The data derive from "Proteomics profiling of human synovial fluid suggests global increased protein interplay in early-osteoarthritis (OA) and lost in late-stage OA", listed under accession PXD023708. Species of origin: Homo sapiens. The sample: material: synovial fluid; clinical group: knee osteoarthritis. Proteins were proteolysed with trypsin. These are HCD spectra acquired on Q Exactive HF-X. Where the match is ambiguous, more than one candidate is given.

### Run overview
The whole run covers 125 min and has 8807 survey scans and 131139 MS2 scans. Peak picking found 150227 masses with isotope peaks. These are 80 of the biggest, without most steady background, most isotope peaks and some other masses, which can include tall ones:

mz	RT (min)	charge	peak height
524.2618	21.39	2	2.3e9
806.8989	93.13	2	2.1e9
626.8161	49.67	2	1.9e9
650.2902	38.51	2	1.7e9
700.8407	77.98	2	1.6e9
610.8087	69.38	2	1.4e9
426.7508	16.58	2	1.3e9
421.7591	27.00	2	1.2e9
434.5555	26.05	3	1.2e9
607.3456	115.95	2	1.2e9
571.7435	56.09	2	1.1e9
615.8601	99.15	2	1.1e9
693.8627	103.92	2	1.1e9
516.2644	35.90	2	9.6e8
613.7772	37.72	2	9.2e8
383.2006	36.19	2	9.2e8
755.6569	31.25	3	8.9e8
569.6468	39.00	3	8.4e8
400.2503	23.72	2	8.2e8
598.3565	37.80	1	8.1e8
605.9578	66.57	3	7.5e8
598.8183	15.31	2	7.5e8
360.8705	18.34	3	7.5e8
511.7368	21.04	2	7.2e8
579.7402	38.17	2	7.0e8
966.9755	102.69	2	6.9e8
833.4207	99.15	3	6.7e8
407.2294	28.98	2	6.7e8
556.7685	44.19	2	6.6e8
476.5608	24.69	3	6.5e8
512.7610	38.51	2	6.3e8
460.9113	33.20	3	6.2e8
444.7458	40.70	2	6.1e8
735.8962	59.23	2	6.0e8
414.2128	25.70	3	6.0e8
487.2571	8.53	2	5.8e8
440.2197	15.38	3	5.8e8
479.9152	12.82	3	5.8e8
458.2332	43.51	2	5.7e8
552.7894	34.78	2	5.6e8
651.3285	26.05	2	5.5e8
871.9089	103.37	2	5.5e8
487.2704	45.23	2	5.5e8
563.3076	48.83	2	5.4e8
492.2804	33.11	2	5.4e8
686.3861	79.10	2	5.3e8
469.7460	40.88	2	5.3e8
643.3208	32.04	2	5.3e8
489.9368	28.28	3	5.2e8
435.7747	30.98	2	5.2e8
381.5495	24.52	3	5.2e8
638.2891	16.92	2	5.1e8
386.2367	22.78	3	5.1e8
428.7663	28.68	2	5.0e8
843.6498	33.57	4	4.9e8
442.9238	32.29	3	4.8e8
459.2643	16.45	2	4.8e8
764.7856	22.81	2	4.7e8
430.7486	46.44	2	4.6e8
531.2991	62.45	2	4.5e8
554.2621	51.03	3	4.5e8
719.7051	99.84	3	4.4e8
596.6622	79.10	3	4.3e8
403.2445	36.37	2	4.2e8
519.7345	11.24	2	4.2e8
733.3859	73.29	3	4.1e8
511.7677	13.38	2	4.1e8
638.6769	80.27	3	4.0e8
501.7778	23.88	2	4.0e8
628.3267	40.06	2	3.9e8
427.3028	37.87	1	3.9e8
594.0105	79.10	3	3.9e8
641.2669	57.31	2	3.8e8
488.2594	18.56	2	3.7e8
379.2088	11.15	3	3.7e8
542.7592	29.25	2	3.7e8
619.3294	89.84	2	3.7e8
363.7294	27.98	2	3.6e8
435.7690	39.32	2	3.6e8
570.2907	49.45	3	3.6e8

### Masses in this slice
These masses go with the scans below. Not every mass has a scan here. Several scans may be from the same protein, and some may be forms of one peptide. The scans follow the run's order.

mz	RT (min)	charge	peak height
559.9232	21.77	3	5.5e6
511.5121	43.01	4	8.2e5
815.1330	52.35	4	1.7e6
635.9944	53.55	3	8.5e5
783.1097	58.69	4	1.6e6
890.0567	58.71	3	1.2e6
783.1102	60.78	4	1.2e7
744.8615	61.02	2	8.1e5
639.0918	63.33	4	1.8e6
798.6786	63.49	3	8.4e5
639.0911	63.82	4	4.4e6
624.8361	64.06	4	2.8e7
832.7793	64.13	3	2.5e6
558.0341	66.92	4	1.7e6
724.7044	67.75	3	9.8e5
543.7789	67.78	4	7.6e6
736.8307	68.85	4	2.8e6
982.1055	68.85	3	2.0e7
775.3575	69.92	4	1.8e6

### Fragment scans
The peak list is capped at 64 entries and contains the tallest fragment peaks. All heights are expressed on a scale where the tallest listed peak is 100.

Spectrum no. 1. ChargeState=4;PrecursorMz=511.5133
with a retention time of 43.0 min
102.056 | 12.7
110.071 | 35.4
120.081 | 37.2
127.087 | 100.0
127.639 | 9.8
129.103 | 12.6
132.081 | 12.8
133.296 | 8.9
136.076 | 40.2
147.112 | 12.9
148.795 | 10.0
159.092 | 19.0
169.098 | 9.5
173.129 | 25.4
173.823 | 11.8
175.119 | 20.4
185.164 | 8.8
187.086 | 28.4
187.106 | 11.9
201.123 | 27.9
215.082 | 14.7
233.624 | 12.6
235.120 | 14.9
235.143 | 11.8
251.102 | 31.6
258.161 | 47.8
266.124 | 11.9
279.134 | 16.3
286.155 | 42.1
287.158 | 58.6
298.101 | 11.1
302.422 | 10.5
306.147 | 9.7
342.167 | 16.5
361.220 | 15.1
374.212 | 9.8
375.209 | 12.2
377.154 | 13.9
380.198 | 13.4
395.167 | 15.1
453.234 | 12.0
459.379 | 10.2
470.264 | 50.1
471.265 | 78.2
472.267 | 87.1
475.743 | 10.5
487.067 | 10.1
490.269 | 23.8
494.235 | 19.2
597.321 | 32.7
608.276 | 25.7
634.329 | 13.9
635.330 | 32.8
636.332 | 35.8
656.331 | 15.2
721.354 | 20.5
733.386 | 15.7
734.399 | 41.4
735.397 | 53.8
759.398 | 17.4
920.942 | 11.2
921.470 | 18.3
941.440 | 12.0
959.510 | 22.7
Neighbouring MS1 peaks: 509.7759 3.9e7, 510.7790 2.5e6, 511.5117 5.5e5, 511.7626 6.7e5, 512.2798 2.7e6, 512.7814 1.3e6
Fragment ions:
175.12 y1
361.22 y3
490.27 y4
959.51 y8
597.32 y10^2
266.12 b2
395.17 b3
494.24 b4
608.28 b5
721.35 b6
656.33 b11^2
377.15 b3-H2O
102.06 imm(E)
110.07 imm(H)
Best match: HQEVNLEPHVQEIEVSR
Conf.: confident
From: Plasminogen (PLG, P00747)

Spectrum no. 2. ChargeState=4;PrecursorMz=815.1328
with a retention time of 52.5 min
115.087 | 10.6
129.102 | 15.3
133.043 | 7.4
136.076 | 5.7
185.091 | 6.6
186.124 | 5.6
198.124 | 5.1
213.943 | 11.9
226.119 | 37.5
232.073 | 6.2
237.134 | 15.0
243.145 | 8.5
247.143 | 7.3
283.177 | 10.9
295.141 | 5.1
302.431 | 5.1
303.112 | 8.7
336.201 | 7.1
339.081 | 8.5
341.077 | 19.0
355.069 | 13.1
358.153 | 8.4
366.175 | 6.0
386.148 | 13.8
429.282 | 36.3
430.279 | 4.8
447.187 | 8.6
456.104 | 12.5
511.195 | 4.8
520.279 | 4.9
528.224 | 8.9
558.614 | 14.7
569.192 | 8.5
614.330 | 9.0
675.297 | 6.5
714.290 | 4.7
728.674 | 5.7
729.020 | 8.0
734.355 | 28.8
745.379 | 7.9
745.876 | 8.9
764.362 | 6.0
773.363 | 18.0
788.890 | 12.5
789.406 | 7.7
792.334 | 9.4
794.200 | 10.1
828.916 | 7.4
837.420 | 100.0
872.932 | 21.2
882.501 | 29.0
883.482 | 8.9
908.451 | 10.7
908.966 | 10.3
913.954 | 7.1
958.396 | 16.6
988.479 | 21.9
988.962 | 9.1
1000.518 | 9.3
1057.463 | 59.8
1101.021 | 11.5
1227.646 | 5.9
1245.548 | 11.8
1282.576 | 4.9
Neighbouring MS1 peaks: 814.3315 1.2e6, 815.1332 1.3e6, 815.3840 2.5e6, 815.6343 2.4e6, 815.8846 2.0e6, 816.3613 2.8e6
Fragment ions:
429.28 y3
882.50 y7
1227.65 y10
614.33 y10^2
745.38 y12^2
788.89 y13^2
837.42 y14^2
558.61 y14^3
872.93 y15^2
908.45 y16^2
988.48 y17^2
1101.02 y19^2
734.36 y19^3
520.28 b4
958.40 b7
1057.46 b8
1282.58 b10
129.10 y1-H2O
828.92 y14-NH3^2
185.09 internal-PS
186.12 internal-GK
198.12 internal-PQ-CO
226.12 internal-PQ
232.07 internal-C[Carbamidomethyl]A
283.18 internal-PK[Carbamidomethyl]
303.11 internal-C[Carbamidomethyl]AA
386.15 internal-PQC[Carbamidomethyl]
447.19 internal-PSFD
528.22 internal-PQC[Carbamidomethyl]AA
133.04 imm(C(cam))
136.08 imm(Y)
745.88 y12^2 isotope
Best match: KLYDYC[Carbamidomethyl]DVPQC[Carbamidomethyl]AAPSFDC[Carbamidomethyl]GKPQVEPK[Carbamidomethyl]K
Conf.: unlikely
From: Plasminogen (PLG, P00747), if the peptide is right

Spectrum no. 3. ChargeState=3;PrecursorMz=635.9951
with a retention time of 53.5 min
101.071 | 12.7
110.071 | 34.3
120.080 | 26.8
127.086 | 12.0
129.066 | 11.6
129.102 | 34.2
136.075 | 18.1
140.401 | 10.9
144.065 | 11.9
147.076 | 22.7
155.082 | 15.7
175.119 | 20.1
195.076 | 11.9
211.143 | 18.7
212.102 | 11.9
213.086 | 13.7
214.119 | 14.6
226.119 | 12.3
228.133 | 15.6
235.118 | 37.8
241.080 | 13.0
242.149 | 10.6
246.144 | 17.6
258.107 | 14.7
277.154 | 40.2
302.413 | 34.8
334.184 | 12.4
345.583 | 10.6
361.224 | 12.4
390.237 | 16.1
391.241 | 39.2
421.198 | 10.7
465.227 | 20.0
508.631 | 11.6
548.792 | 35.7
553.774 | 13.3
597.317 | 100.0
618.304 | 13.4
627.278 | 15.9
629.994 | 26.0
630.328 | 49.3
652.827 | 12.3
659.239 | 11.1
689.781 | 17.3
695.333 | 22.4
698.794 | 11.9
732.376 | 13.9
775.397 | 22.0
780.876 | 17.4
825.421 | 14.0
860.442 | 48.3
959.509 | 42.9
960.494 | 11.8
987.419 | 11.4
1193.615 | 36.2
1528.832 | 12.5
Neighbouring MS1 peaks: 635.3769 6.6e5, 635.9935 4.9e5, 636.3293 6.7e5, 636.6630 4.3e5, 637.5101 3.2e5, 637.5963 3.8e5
Against scan 1, this peptide measures about 137.06 Da lighter. Shared peaks include scan 1's y1, y3, y8 and y10^2. Shifted by that mass: scan 1's b3 to 258.11 (b2 here).
Fragment ions:
175.12 y1
361.22 y3
732.38 y6
860.44 y7
959.51 y8
548.79 y9^2
1193.62 y10
597.32 y10^2
775.40 y13^2
258.11 b2
652.83 y11-H2O^2
241.08 b2-NH3
695.33 b6-H2O
465.23 b8-H2O^2
101.07 a1
629.99 precursor-H2O^3
630.33 precursor-NH3^3
214.12 internal-VN
228.13 internal-NL
235.12 internal-PH
334.18 internal-PHV
110.07 imm(H)
Best match: QEVNLEPHVQEIEVSR
Conf.: confident
From: Plasminogen (PLG, P00747)

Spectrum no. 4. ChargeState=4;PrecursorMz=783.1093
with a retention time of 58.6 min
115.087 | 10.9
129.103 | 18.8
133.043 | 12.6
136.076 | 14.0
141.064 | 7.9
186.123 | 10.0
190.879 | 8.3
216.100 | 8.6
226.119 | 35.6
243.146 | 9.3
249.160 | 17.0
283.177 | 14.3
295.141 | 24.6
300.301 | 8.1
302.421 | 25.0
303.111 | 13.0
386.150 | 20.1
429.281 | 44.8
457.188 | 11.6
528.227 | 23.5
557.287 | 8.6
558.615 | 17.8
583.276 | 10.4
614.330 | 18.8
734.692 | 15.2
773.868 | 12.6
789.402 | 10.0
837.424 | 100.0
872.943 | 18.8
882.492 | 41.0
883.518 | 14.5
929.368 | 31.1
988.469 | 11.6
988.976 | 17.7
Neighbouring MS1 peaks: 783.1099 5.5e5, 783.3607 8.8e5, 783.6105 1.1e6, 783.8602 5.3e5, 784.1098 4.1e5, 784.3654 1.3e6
Fragment ions:
429.28 y3
882.49 y7
614.33 y10^2
837.42 y14^2
558.62 y14^3
872.94 y15^2
988.47 y17^2
929.37 b7
129.10 y1-H2O
249.16 a2
186.12 internal-GK
226.12 internal-PQ
283.18 internal-PK[Carbamidomethyl]
303.11 internal-C[Carbamidomethyl]AA
386.15 internal-PQC[Carbamidomethyl]
457.19 internal-PQC[Carbamidomethyl]A
528.23 internal-PQC[Carbamidomethyl]AA
133.04 imm(C(cam))
136.08 imm(Y)
988.98 y17^2 isotope
Best match: LYDYC[Carbamidomethyl]DVPQC[Carbamidomethyl]AAPSFDC[Carbamidomethyl]GKPQVEPK[Carbamidomethyl]K
Conf.: unlikely
From: Plasminogen (PLG, P00747), if the peptide is right

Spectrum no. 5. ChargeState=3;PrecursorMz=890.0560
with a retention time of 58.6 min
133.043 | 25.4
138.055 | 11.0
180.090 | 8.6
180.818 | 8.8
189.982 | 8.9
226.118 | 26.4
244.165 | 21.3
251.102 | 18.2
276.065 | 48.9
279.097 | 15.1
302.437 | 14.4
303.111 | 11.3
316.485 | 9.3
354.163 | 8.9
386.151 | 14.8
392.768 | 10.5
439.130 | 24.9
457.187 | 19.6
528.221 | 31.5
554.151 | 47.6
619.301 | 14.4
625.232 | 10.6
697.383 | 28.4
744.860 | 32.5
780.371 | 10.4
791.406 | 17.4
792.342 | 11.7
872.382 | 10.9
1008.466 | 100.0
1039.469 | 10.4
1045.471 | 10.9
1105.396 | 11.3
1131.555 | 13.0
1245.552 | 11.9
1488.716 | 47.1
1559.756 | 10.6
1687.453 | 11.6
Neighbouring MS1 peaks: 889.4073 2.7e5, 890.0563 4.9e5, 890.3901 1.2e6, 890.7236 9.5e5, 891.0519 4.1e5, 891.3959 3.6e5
Fragment ions:
244.17 y2
697.38 y6
1488.72 y13
744.86 y13^2
1559.76 y14
780.37 y14^2
1008.47 y18^2
279.10 b2
439.13 b3
554.15 b4
251.10 a2
226.12 internal-PQ
276.07 internal-C[Carbamidomethyl]D
303.11 internal-C[Carbamidomethyl]AA
386.15 internal-PQC[Carbamidomethyl]
457.19 internal-PQC[Carbamidomethyl]A
528.22 internal-PQC[Carbamidomethyl]AA
133.04 imm(C(cam))
Best match: DYC[Carbamidomethyl]DVPQC[Carbamidomethyl]AAPSFDC[Carbamidomethyl]GKPQVEPK
Conf.: probable
From: Plasminogen (PLG, P00747)

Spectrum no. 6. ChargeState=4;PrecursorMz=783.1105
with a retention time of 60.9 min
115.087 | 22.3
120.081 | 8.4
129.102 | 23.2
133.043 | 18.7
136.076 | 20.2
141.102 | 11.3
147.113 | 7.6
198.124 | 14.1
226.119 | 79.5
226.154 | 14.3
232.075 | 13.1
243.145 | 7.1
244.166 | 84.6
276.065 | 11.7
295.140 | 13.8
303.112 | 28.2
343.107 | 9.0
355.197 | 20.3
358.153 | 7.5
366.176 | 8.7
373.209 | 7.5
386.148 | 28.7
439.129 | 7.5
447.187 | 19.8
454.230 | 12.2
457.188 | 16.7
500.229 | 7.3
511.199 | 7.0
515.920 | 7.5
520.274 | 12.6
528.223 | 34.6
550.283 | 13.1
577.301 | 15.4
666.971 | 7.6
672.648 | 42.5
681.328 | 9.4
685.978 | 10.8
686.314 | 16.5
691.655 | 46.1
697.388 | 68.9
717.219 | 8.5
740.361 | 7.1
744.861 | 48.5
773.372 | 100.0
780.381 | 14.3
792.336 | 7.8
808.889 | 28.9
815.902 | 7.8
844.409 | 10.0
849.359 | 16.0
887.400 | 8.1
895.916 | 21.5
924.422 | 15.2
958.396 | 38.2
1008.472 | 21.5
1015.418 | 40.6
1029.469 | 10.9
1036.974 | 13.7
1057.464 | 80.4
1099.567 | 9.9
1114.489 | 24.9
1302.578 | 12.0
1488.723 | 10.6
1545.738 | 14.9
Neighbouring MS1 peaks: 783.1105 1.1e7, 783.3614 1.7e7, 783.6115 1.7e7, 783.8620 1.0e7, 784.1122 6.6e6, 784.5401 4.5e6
Fragment ions:
147.11 y1
244.17 y2
373.21 y3
697.39 y6
1099.57 y9
550.28 y9^2
681.33 y11^2
1545.74 y13
773.37 y13^2
515.92 y13^3
808.89 y14^2
844.41 y15^2
924.42 y16^2
1036.97 y18^2
691.66 y18^3
520.27 b4
958.40 b7
1057.46 b8
129.10 y1-H2O
226.15 y2-H2O
355.20 y3-H2O
1029.47 a8
198.12 internal-PQ-CO
226.12 internal-PQ
232.08 internal-C[Carbamidomethyl]A
243.15 internal-GK[Carbamidomethyl]
276.07 internal-C[Carbamidomethyl]D
303.11 internal-C[Carbamidomethyl]AA
386.15 internal-PQC[Carbamidomethyl]
439.13 internal-DYC[Carbamidomethyl]
447.19 internal-PSFD
454.23 internal-PQVE
457.19 internal-PQC[Carbamidomethyl]A
500.23 internal-C[Carbamidomethyl]GK[Carbamidomethyl]P
528.22 internal-PQC[Carbamidomethyl]AA
120.08 imm(F)
133.04 imm(C(cam))
136.08 imm(Y)
Best match: KLYDYC[Carbamidomethyl]DVPQC[Carbamidomethyl]AAPSFDC[Carbamidomethyl]GK[Carbamidomethyl]PQVEPK
Conf.: likely
From: Plasminogen (PLG, P00747), if the peptide is right

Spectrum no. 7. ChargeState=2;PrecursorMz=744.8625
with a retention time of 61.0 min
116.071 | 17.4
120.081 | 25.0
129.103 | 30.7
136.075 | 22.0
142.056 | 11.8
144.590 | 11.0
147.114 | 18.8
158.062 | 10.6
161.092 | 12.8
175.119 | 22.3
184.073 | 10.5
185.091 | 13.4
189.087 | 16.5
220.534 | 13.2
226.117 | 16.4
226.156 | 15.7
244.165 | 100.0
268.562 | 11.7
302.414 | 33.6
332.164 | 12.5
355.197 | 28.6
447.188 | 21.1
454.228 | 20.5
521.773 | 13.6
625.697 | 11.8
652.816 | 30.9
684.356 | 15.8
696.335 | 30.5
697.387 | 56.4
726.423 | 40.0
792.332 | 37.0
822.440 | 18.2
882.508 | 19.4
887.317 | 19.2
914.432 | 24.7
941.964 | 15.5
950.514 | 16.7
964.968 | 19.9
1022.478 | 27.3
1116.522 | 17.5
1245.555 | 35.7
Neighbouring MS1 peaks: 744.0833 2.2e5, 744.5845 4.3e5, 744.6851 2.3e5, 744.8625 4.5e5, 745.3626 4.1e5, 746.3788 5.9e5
Fragment ions:
147.11 y1
244.17 y2
697.39 y6
882.51 y8
521.77 y9^2
652.82 y11^2
696.34 y12^2
185.09 b2
332.16 b3
447.19 b4
792.33 b7
1116.52 b10
1245.56 b11
129.10 y1-H2O
226.16 y2-H2O
355.20 y3-H2O
226.12 internal-PQ
454.23 internal-PQVE
120.08 imm(F)
Best match: PSFDC[Carbamidomethyl]GKPQVEPK
Conf.: confident
From: Plasminogen (PLG, P00747)

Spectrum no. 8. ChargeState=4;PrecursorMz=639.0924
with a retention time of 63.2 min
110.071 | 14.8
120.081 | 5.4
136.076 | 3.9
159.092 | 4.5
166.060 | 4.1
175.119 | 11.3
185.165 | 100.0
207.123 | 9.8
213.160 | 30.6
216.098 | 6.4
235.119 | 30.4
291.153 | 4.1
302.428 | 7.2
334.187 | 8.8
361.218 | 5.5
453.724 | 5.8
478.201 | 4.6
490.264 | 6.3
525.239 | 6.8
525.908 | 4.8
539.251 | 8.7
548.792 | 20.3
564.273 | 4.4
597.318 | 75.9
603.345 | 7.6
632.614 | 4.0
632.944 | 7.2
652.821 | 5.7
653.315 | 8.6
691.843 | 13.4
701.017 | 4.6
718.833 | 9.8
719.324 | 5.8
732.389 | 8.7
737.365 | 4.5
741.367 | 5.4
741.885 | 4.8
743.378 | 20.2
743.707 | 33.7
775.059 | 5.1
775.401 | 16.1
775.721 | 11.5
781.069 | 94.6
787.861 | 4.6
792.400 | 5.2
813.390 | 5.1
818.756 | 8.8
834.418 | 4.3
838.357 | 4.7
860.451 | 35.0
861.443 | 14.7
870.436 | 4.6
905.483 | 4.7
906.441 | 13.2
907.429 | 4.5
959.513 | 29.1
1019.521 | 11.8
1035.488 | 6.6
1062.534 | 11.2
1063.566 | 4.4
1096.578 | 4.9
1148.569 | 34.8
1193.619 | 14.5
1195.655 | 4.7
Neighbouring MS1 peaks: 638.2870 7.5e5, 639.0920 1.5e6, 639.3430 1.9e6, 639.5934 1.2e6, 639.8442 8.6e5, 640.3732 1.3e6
Compared with scan 1, this peptide measures about 510.32 Da heavier. Shared peaks include that scan's y1, y3, y4, y8 and y10^2. Moved by the same mass: that scan's b3 to 905.48 (b8 here).
Fragment ions:
175.12 y1
361.22 y3
490.26 y4
603.35 y5
732.39 y6
860.45 y7
959.51 y8
1096.58 y9
548.79 y9^2
1193.62 y10
597.32 y10^2
775.40 y13^2
743.38 y19^3
781.07 y20^3
818.76 y21^3
213.16 b2
905.48 b8
185.17 a2
207.12 internal-PH-CO
235.12 internal-PH
334.19 internal-PHV
110.07 imm(H)
743.71 y19^3 isotope
Best match: VILGAH[Carbamidomethyl]QEVNLEPHVQEIEVSR
Conf.: possible
Close rivals: VILGAHQE[Carbamidomethyl]VNLEPHVQEIEVSR [unlikely]
From: Plasminogen (PLG, P00747), if the peptide is right

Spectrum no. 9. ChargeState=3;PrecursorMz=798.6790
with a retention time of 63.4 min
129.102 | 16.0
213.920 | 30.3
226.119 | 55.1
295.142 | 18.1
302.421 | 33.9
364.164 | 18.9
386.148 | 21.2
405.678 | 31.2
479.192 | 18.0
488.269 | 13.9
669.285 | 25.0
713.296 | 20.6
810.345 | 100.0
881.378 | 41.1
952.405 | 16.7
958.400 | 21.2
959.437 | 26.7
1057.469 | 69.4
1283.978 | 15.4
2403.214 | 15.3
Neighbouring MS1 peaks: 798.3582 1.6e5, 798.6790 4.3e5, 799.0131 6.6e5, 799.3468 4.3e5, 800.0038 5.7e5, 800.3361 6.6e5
Fragment ions:
364.16 y3
479.19 y4
713.30 y6
810.35 y7
405.68 y7^2
881.38 y8
952.41 y9
669.29 y12^2
958.40 b7
1057.47 b8
129.10 y1-H2O
226.12 internal-PQ
386.15 internal-PQC[Carbamidomethyl]
Best match: KLYDYC[Carbamidomethyl]DVPQC[Carbamidomethyl]AAPSFDC[Carbamidomethyl]GK
Conf.: probable
From: Plasminogen (PLG, P00747)

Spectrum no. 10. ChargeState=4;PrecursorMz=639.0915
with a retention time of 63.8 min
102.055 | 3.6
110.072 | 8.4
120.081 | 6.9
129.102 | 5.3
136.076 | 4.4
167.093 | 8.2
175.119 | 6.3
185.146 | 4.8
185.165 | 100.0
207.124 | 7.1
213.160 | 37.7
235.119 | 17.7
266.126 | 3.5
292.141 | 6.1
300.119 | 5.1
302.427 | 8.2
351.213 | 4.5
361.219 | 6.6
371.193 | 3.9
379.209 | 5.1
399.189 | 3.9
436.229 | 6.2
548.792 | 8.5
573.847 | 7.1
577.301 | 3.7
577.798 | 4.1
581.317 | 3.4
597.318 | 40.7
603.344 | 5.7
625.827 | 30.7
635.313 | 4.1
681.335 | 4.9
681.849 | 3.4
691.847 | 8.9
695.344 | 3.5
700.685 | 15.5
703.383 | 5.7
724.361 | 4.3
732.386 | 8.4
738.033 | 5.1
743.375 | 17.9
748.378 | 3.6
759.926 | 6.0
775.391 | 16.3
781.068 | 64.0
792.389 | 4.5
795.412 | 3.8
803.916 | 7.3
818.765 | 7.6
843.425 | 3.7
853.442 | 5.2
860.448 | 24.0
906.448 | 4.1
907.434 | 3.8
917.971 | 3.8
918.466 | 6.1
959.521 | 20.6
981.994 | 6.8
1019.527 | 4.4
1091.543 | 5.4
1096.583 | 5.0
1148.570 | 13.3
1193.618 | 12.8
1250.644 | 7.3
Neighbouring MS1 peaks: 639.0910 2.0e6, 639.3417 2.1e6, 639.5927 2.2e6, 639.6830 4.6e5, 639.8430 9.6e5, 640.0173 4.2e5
Fragment ions:
175.12 y1
361.22 y3
603.34 y5
732.39 y6
860.45 y7
959.52 y8
1096.58 y9
548.79 y9^2
1193.62 y10
597.32 y10^2
803.92 y13^2
853.44 y14^2
917.97 y15^2
981.99 y16^2
700.69 y17^3
724.36 y18^3
743.38 y19^3
781.07 y20^3
818.77 y21^3
213.16 b2
843.43 y7-NH3
681.34 y11-H2O^2
681.85 y11-NH3^2
795.41 y13-NH3^2
351.21 b7-H2O^2
185.17 a2
207.12 internal-PH-CO
235.12 internal-PH
266.13 internal-HQ
371.19 internal-QEI
379.21 internal-LGAH
102.06 imm(E)
110.07 imm(H)
918.47 y15^2 isotope
Best match: VILGAHQEVNLE[Carbamidomethyl]PHVQEIEVSR
Conf.: possible
Close rivals: VILGAHQEVNLEPH[Carbamidomethyl]VQEIEVSR [unlikely]; VILGAHQE[Carbamidomethyl]VNLEPHVQEIEVSR [unlikely]
From: Plasminogen (PLG, P00747), if the peptide is right

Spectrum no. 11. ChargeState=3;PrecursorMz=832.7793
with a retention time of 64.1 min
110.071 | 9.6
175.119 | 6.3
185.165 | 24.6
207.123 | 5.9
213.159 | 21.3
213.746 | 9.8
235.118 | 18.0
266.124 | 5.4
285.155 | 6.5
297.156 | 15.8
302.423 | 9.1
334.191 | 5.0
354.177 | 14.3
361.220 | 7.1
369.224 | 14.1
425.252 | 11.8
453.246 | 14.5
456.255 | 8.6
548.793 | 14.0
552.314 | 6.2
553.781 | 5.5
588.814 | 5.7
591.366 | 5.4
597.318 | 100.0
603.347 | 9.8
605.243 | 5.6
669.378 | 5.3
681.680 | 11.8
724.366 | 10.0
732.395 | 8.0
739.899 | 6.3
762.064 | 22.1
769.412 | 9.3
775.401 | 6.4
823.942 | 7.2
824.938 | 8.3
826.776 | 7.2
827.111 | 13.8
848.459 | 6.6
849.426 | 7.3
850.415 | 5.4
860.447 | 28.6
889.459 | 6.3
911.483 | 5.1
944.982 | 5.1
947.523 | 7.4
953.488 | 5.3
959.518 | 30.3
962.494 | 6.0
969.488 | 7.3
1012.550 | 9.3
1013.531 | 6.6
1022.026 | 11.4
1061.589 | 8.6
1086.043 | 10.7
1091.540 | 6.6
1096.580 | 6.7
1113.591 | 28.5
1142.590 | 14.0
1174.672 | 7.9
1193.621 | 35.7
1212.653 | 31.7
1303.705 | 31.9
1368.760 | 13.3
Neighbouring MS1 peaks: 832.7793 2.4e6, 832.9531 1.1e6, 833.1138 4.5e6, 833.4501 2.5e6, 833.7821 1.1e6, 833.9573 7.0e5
Against scan 1, this peptide measures about 453.29 Da heavier. The peaks in common include scan 1's y1, y3, y8 and y10^2. Moved by the same mass: scan 1's b3 to 848.46 (b8 here), b4 to 947.52 (b9 here), b5 to 1061.59 (b10 here), b6 to 1174.67 (b11 here).
Fragment ions:
175.12 y1
361.22 y3
603.35 y5
732.40 y6
860.45 y7
959.52 y8
1096.58 y9
548.79 y9^2
1193.62 y10
597.32 y10^2
775.40 y13^2
824.94 y14^2
889.46 y15^2
953.49 y16^2
1022.03 y17^2
1086.04 y19^2
724.37 y19^3
1142.59 y20^2
762.06 y20^3
213.16 b2
591.37 b6
848.46 b8
947.52 b9
1061.59 b10
1174.67 b11
1303.71 b12
769.41 b14^2
588.81 y10-NH3^2
944.98 y16-NH3^2
185.17 a2
826.78 precursor-H2O^3
827.11 precursor-NH3^3
207.12 internal-PH-CO
235.12 internal-PH
266.12 internal-HQ
334.19 internal-PHV
110.07 imm(H)
Best match: VILGAHQEVNLEPHVQEIEVSR
Conf.: confident
From: Plasminogen (PLG, P00747)

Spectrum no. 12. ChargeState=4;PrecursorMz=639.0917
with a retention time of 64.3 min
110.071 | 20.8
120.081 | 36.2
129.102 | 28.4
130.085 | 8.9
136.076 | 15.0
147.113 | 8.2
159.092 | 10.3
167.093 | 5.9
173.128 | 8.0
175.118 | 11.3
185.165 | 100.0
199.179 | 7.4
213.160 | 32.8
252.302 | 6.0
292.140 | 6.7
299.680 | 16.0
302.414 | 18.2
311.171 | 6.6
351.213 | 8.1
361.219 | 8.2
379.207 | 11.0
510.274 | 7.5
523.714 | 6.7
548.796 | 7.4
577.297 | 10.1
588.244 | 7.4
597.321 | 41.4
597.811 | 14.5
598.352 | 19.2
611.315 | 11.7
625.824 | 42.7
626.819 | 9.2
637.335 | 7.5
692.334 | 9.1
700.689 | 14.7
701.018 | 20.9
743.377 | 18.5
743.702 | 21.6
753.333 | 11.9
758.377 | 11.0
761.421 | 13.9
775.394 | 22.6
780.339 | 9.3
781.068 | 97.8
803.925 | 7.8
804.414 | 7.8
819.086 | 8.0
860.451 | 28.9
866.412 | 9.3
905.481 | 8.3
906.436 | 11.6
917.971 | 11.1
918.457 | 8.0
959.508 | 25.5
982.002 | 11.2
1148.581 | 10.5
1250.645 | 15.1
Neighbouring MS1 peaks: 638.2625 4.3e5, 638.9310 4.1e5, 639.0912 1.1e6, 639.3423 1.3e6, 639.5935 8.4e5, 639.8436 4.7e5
Relative to scan 11, this peptide measures about 57.02 Da heavier. Recurring here: that scan's b2, y1, y3, y7 and y8. Shifted by that mass, divided by the ion's charge: scan 11's y9^2 to 577.30, y10 to 1250.65, y10^2 to 625.82, y13^2 to 803.93, y15^2 to 917.97.
Fragment ions:
175.12 y1
361.22 y3
860.45 y7
959.51 y8
577.30 y9^2
1250.65 y10
625.82 y10^2
803.93 y13^2
917.97 y15^2
982.00 y16^2
700.69 y17^3
743.38 y19^3
781.07 y20^3
213.16 b2
351.21 b7-H2O^2
185.17 a2
292.14 internal-PH[Carbamidomethyl]
379.21 internal-LGAH
110.07 imm(H)
701.02 y17^3 isotope
Best match: VILGAHQEVNLEPH[Carbamidomethyl]VQEIEVSR
Conf.: possible
Close rivals: VILGAHQE[Carbamidomethyl]VNLEPHVQEIEVSR [unlikely]
From: Plasminogen (PLG, P00747), if the peptide is right

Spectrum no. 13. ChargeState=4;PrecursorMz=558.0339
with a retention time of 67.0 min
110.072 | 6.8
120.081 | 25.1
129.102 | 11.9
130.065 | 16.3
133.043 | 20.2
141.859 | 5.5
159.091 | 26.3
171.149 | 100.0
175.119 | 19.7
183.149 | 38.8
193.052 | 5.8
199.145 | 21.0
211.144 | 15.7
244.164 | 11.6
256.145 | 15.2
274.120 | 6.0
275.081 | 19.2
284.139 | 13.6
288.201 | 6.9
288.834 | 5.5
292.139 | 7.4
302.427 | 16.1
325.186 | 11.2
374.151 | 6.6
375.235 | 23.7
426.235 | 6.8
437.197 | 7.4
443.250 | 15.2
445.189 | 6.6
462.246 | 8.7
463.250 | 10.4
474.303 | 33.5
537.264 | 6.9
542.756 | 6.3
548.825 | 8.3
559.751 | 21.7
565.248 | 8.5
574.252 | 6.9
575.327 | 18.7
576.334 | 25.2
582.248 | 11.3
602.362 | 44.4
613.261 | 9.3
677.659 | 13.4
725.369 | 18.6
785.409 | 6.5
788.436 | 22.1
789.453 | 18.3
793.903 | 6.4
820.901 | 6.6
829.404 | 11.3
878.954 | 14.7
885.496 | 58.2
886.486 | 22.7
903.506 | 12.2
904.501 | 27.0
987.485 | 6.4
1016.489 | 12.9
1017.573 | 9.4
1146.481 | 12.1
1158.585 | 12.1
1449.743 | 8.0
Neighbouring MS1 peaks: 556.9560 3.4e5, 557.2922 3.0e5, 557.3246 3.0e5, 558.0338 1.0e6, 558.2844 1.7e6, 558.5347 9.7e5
Fragment ions:
175.12 y1
288.20 y2
375.24 y3
474.30 y4
602.36 y5
788.44 y6
885.50 y7
443.25 y7^2
1158.59 y9
1449.74 y11
725.37 y11^2
793.90 y12^2
878.95 y14^2
987.49 y16^2
677.66 y17^3
199.15 b2
820.90 y13-NH3^2
171.15 a2
256.15 internal-WP-CO
274.12 internal-SW
275.08 internal-GGC[Carbamidomethyl]
284.14 internal-WP
292.14 internal-PH[Carbamidomethyl]
374.15 internal-VGGC[Carbamidomethyl]
565.25 internal-PH[Carbamidomethyl]SW
110.07 imm(H)
133.04 imm(C(cam))
159.09 imm(W)
Best match: VVGGC[Carbamidomethyl]VAHPH[Carbamidomethyl]SWPWQVSLR
Conf.: likely
From: Plasminogen (PLG, P00747), if the peptide is right

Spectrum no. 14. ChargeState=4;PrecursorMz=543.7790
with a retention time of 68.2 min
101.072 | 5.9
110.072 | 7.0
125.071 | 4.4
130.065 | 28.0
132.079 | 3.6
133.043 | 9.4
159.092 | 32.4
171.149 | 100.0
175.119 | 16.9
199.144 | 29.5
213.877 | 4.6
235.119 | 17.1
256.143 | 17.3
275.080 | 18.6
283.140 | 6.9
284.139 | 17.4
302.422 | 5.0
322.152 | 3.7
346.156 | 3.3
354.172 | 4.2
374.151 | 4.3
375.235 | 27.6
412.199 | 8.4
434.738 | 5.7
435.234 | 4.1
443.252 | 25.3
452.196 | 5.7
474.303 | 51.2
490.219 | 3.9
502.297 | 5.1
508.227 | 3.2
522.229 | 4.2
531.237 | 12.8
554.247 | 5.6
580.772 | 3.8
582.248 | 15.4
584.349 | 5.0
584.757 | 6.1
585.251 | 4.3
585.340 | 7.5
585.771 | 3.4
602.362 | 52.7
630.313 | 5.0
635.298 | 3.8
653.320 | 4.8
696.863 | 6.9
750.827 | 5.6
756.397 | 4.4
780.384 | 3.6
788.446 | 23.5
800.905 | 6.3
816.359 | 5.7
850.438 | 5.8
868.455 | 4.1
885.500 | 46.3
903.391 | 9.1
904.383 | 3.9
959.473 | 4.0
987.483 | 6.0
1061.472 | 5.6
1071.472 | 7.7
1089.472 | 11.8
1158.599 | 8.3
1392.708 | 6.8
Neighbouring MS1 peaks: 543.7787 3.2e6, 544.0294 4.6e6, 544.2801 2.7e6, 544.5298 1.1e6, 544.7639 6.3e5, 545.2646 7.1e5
Fragment ions:
175.12 y1
375.24 y3
474.30 y4
602.36 y5
788.45 y6
885.50 y7
443.25 y7^2
1158.60 y9
1392.71 y11
696.86 y11^2
800.91 y13^2
850.44 y14^2
987.48 y17^2
199.14 b2
780.38 b8
584.35 y5-H2O
585.34 y5-NH3
868.46 y7-NH3
434.74 y7-NH3^2
756.40 y12-H2O^2
635.30 b12-H2O^2
171.15 a2
235.12 internal-HP
256.14 internal-WP-CO
275.08 internal-GGC[Carbamidomethyl]
284.14 internal-WP
322.15 internal-PHS
374.15 internal-VGGC[Carbamidomethyl]
412.20 internal-PWQ
508.23 internal-PHSW
101.07 imm(Q)
110.07 imm(H)
133.04 imm(C(cam))
159.09 imm(W)
Best match: VVGGC[Carbamidomethyl]VAHPHSWPWQVSLR
Conf.: confident
From: Plasminogen (PLG, P00747)

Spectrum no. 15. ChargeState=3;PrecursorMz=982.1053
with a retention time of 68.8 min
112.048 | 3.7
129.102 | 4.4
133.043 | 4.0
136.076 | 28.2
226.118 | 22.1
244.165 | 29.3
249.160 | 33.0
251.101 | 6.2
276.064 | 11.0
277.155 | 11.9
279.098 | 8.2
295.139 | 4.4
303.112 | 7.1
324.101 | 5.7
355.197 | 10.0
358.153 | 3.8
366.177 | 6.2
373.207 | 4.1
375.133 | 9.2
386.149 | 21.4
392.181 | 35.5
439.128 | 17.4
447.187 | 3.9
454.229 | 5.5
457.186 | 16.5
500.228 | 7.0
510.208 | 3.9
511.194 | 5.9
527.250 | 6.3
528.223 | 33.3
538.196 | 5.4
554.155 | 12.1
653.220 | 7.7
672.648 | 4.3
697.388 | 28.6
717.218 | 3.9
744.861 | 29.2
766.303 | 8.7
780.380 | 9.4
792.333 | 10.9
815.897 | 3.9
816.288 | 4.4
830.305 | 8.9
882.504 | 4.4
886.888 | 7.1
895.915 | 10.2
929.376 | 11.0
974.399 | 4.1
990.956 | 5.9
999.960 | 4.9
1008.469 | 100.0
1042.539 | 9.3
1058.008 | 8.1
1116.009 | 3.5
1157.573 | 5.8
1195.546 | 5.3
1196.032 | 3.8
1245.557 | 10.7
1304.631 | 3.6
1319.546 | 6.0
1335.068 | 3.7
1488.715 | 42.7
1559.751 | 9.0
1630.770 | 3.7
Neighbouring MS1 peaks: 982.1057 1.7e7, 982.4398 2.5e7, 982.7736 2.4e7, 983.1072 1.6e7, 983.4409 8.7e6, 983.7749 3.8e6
Relative to scan 5, the neutral mass is about 276.15 Da heavier. The peaks in common include scan 5's y2, y6, y13, y13^2, y14, y14^2 and y18^2. Shifted by that mass: that scan's b4 to 830.31 (b6 here).
Fragment ions:
244.17 y2
373.21 y3
697.39 y6
882.50 y8
1042.54 y9
1304.63 y11
1488.72 y13
744.86 y13^2
1559.75 y14
780.38 y14^2
815.90 y15^2
895.92 y16^2
1008.47 y18^2
1058.01 y19^2
277.16 b2
392.18 b3
830.31 b6
929.38 b7
129.10 y1-H2O
355.20 y3-H2O
999.96 y18-NH3^2
249.16 a2
226.12 internal-PQ
251.10 internal-YD-CO
276.06 internal-C[Carbamidomethyl]D
279.10 internal-YD
303.11 internal-C[Carbamidomethyl]AA
324.10 internal-YC[Carbamidomethyl]
375.13 internal-C[Carbamidomethyl]DV
386.15 internal-PQC[Carbamidomethyl]
439.13 internal-DYC[Carbamidomethyl]
447.19 internal-PSFD
454.23 internal-PQVE
457.19 internal-PQC[Carbamidomethyl]A
528.22 internal-PQC[Carbamidomethyl]AA
538.20 internal-YC[Carbamidomethyl]DV
554.16 internal-DYC[Carbamidomethyl]D
133.04 imm(C(cam))
136.08 imm(Y)
Best match: LYDYC[Carbamidomethyl]DVPQC[Carbamidomethyl]AAPSFDC[Carbamidomethyl]GKPQVEPK
Conf.: confident
From: Plasminogen (PLG, P00747)

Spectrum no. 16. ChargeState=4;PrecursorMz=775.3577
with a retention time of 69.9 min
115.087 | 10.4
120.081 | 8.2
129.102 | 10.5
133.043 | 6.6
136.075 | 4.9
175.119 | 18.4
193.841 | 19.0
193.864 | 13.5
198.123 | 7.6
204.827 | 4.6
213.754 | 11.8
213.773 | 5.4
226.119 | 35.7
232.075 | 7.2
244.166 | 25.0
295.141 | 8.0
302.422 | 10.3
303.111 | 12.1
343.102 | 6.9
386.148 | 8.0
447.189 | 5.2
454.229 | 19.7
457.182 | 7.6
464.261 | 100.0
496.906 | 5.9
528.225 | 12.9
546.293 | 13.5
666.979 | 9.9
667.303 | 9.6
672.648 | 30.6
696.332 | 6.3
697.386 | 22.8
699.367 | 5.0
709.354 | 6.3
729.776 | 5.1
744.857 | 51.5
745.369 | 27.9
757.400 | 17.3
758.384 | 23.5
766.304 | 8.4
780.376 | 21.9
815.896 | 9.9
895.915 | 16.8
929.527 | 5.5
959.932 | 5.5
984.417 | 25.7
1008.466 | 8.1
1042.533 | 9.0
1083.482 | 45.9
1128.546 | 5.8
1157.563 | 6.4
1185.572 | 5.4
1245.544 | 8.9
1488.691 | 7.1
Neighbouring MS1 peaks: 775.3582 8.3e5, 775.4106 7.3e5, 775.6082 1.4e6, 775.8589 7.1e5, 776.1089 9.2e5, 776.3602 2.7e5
Against scan 15, this peptide measures about 154.11 Da heavier. The peaks in common include that scan's y6, y9, y13, y13^2, y14^2, y15^2, y16^2 and y18^2. Moved by the same mass: scan 15's b3 to 546.29 (b4 here), b6 to 984.42 (b7 here), b7 to 1083.48 (b8 here).
Fragment ions:
244.17 y2
697.39 y6
1042.53 y9
1157.56 y10
696.33 y12^2
1488.69 y13
744.86 y13^2
496.91 y13^3
780.38 y14^2
815.90 y15^2
895.92 y16^2
959.93 y17^2
1008.47 y18^2
672.65 y18^3
546.29 b4
709.35 b5
984.42 b7
1083.48 b8
129.10 y1-H2O
198.12 internal-PQ-CO
226.12 internal-PQ
232.08 internal-C[Carbamidomethyl]A
303.11 internal-C[Carbamidomethyl]AA
386.15 internal-PQC[Carbamidomethyl]
447.19 internal-PSFD
454.23 internal-PQVE
457.18 internal-PQC[Carbamidomethyl]A
528.23 internal-PQC[Carbamidomethyl]AA
120.08 imm(F)
133.04 imm(C(cam))
136.08 imm(Y)
Best match: [Delta:H(2)C(2)]-KLYDYC[Carbamidomethyl]DVPQC[Carbamidomethyl]AAPSFDC[Carbamidomethyl]GKPQVEPK
Conf.: possible
From: Plasminogen (PLG, P00747), if the peptide is right

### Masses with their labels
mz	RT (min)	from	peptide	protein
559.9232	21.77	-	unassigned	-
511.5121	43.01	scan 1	HQEVNLEPHVQEIEVSR	PLG
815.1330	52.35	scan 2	KLYDYC[Carbamidomethyl]DVPQC[Carbamidomethyl]AAPSFDC[Carbamidomethyl]GKPQVEPK[Carbamidomethyl]K (only a guess)	PLG, if the peptide is right
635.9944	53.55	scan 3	QEVNLEPHVQEIEVSR	PLG
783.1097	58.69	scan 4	LYDYC[Carbamidomethyl]DVPQC[Carbamidomethyl]AAPSFDC[Carbamidomethyl]GKPQVEPK[Carbamidomethyl]K (only a guess)	PLG, if the peptide is right
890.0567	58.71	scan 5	DYC[Carbamidomethyl]DVPQC[Carbamidomethyl]AAPSFDC[Carbamidomethyl]GKPQVEPK	PLG
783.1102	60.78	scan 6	KLYDYC[Carbamidomethyl]DVPQC[Carbamidomethyl]AAPSFDC[Carbamidomethyl]GK[Carbamidomethyl]PQVEPK (uncertain)	PLG, if the peptide is right
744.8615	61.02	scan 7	PSFDC[Carbamidomethyl]GKPQVEPK	PLG
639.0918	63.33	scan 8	VILGAH[Carbamidomethyl]QEVNLEPHVQEIEVSR (uncertain)	PLG, if the peptide is right
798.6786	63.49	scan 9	KLYDYC[Carbamidomethyl]DVPQC[Carbamidomethyl]AAPSFDC[Carbamidomethyl]GK	PLG
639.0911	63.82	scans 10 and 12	VILGAHQEVNLEPH[Carbamidomethyl]VQEIEVSR (uncertain)	PLG, if the peptide is right
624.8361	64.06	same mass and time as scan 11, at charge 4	VILGAHQEVNLEPHVQEIEVSR	PLG
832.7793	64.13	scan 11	VILGAHQEVNLEPHVQEIEVSR	PLG
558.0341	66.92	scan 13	VVGGC[Carbamidomethyl]VAHPH[Carbamidomethyl]SWPWQVSLR (uncertain)	PLG, if the peptide is right
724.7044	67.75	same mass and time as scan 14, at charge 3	VVGGC[Carbamidomethyl]VAHPHSWPWQVSLR	PLG
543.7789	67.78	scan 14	VVGGC[Carbamidomethyl]VAHPHSWPWQVSLR	PLG
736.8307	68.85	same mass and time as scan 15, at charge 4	LYDYC[Carbamidomethyl]DVPQC[Carbamidomethyl]AAPSFDC[Carbamidomethyl]GKPQVEPK	PLG
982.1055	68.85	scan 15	LYDYC[Carbamidomethyl]DVPQC[Carbamidomethyl]AAPSFDC[Carbamidomethyl]GKPQVEPK	PLG
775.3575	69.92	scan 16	[Delta:H(2)C(2)]-KLYDYC[Carbamidomethyl]DVPQC[Carbamidomethyl]AAPSFDC[Carbamidomethyl]GKPQVEPK (uncertain)	PLG, if the peptide is right

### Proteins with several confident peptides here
- Scans 1, 3, 5, 7, 9, 11, 14 and 15: 8 peptides of Plasminogen (PLG, P00747). These scans cover residues 550-575, 581-599 and 635-656 of its 810 residues. Scans 2, 4, 6, 8, 10, 12, 13 and 16 may belong here too.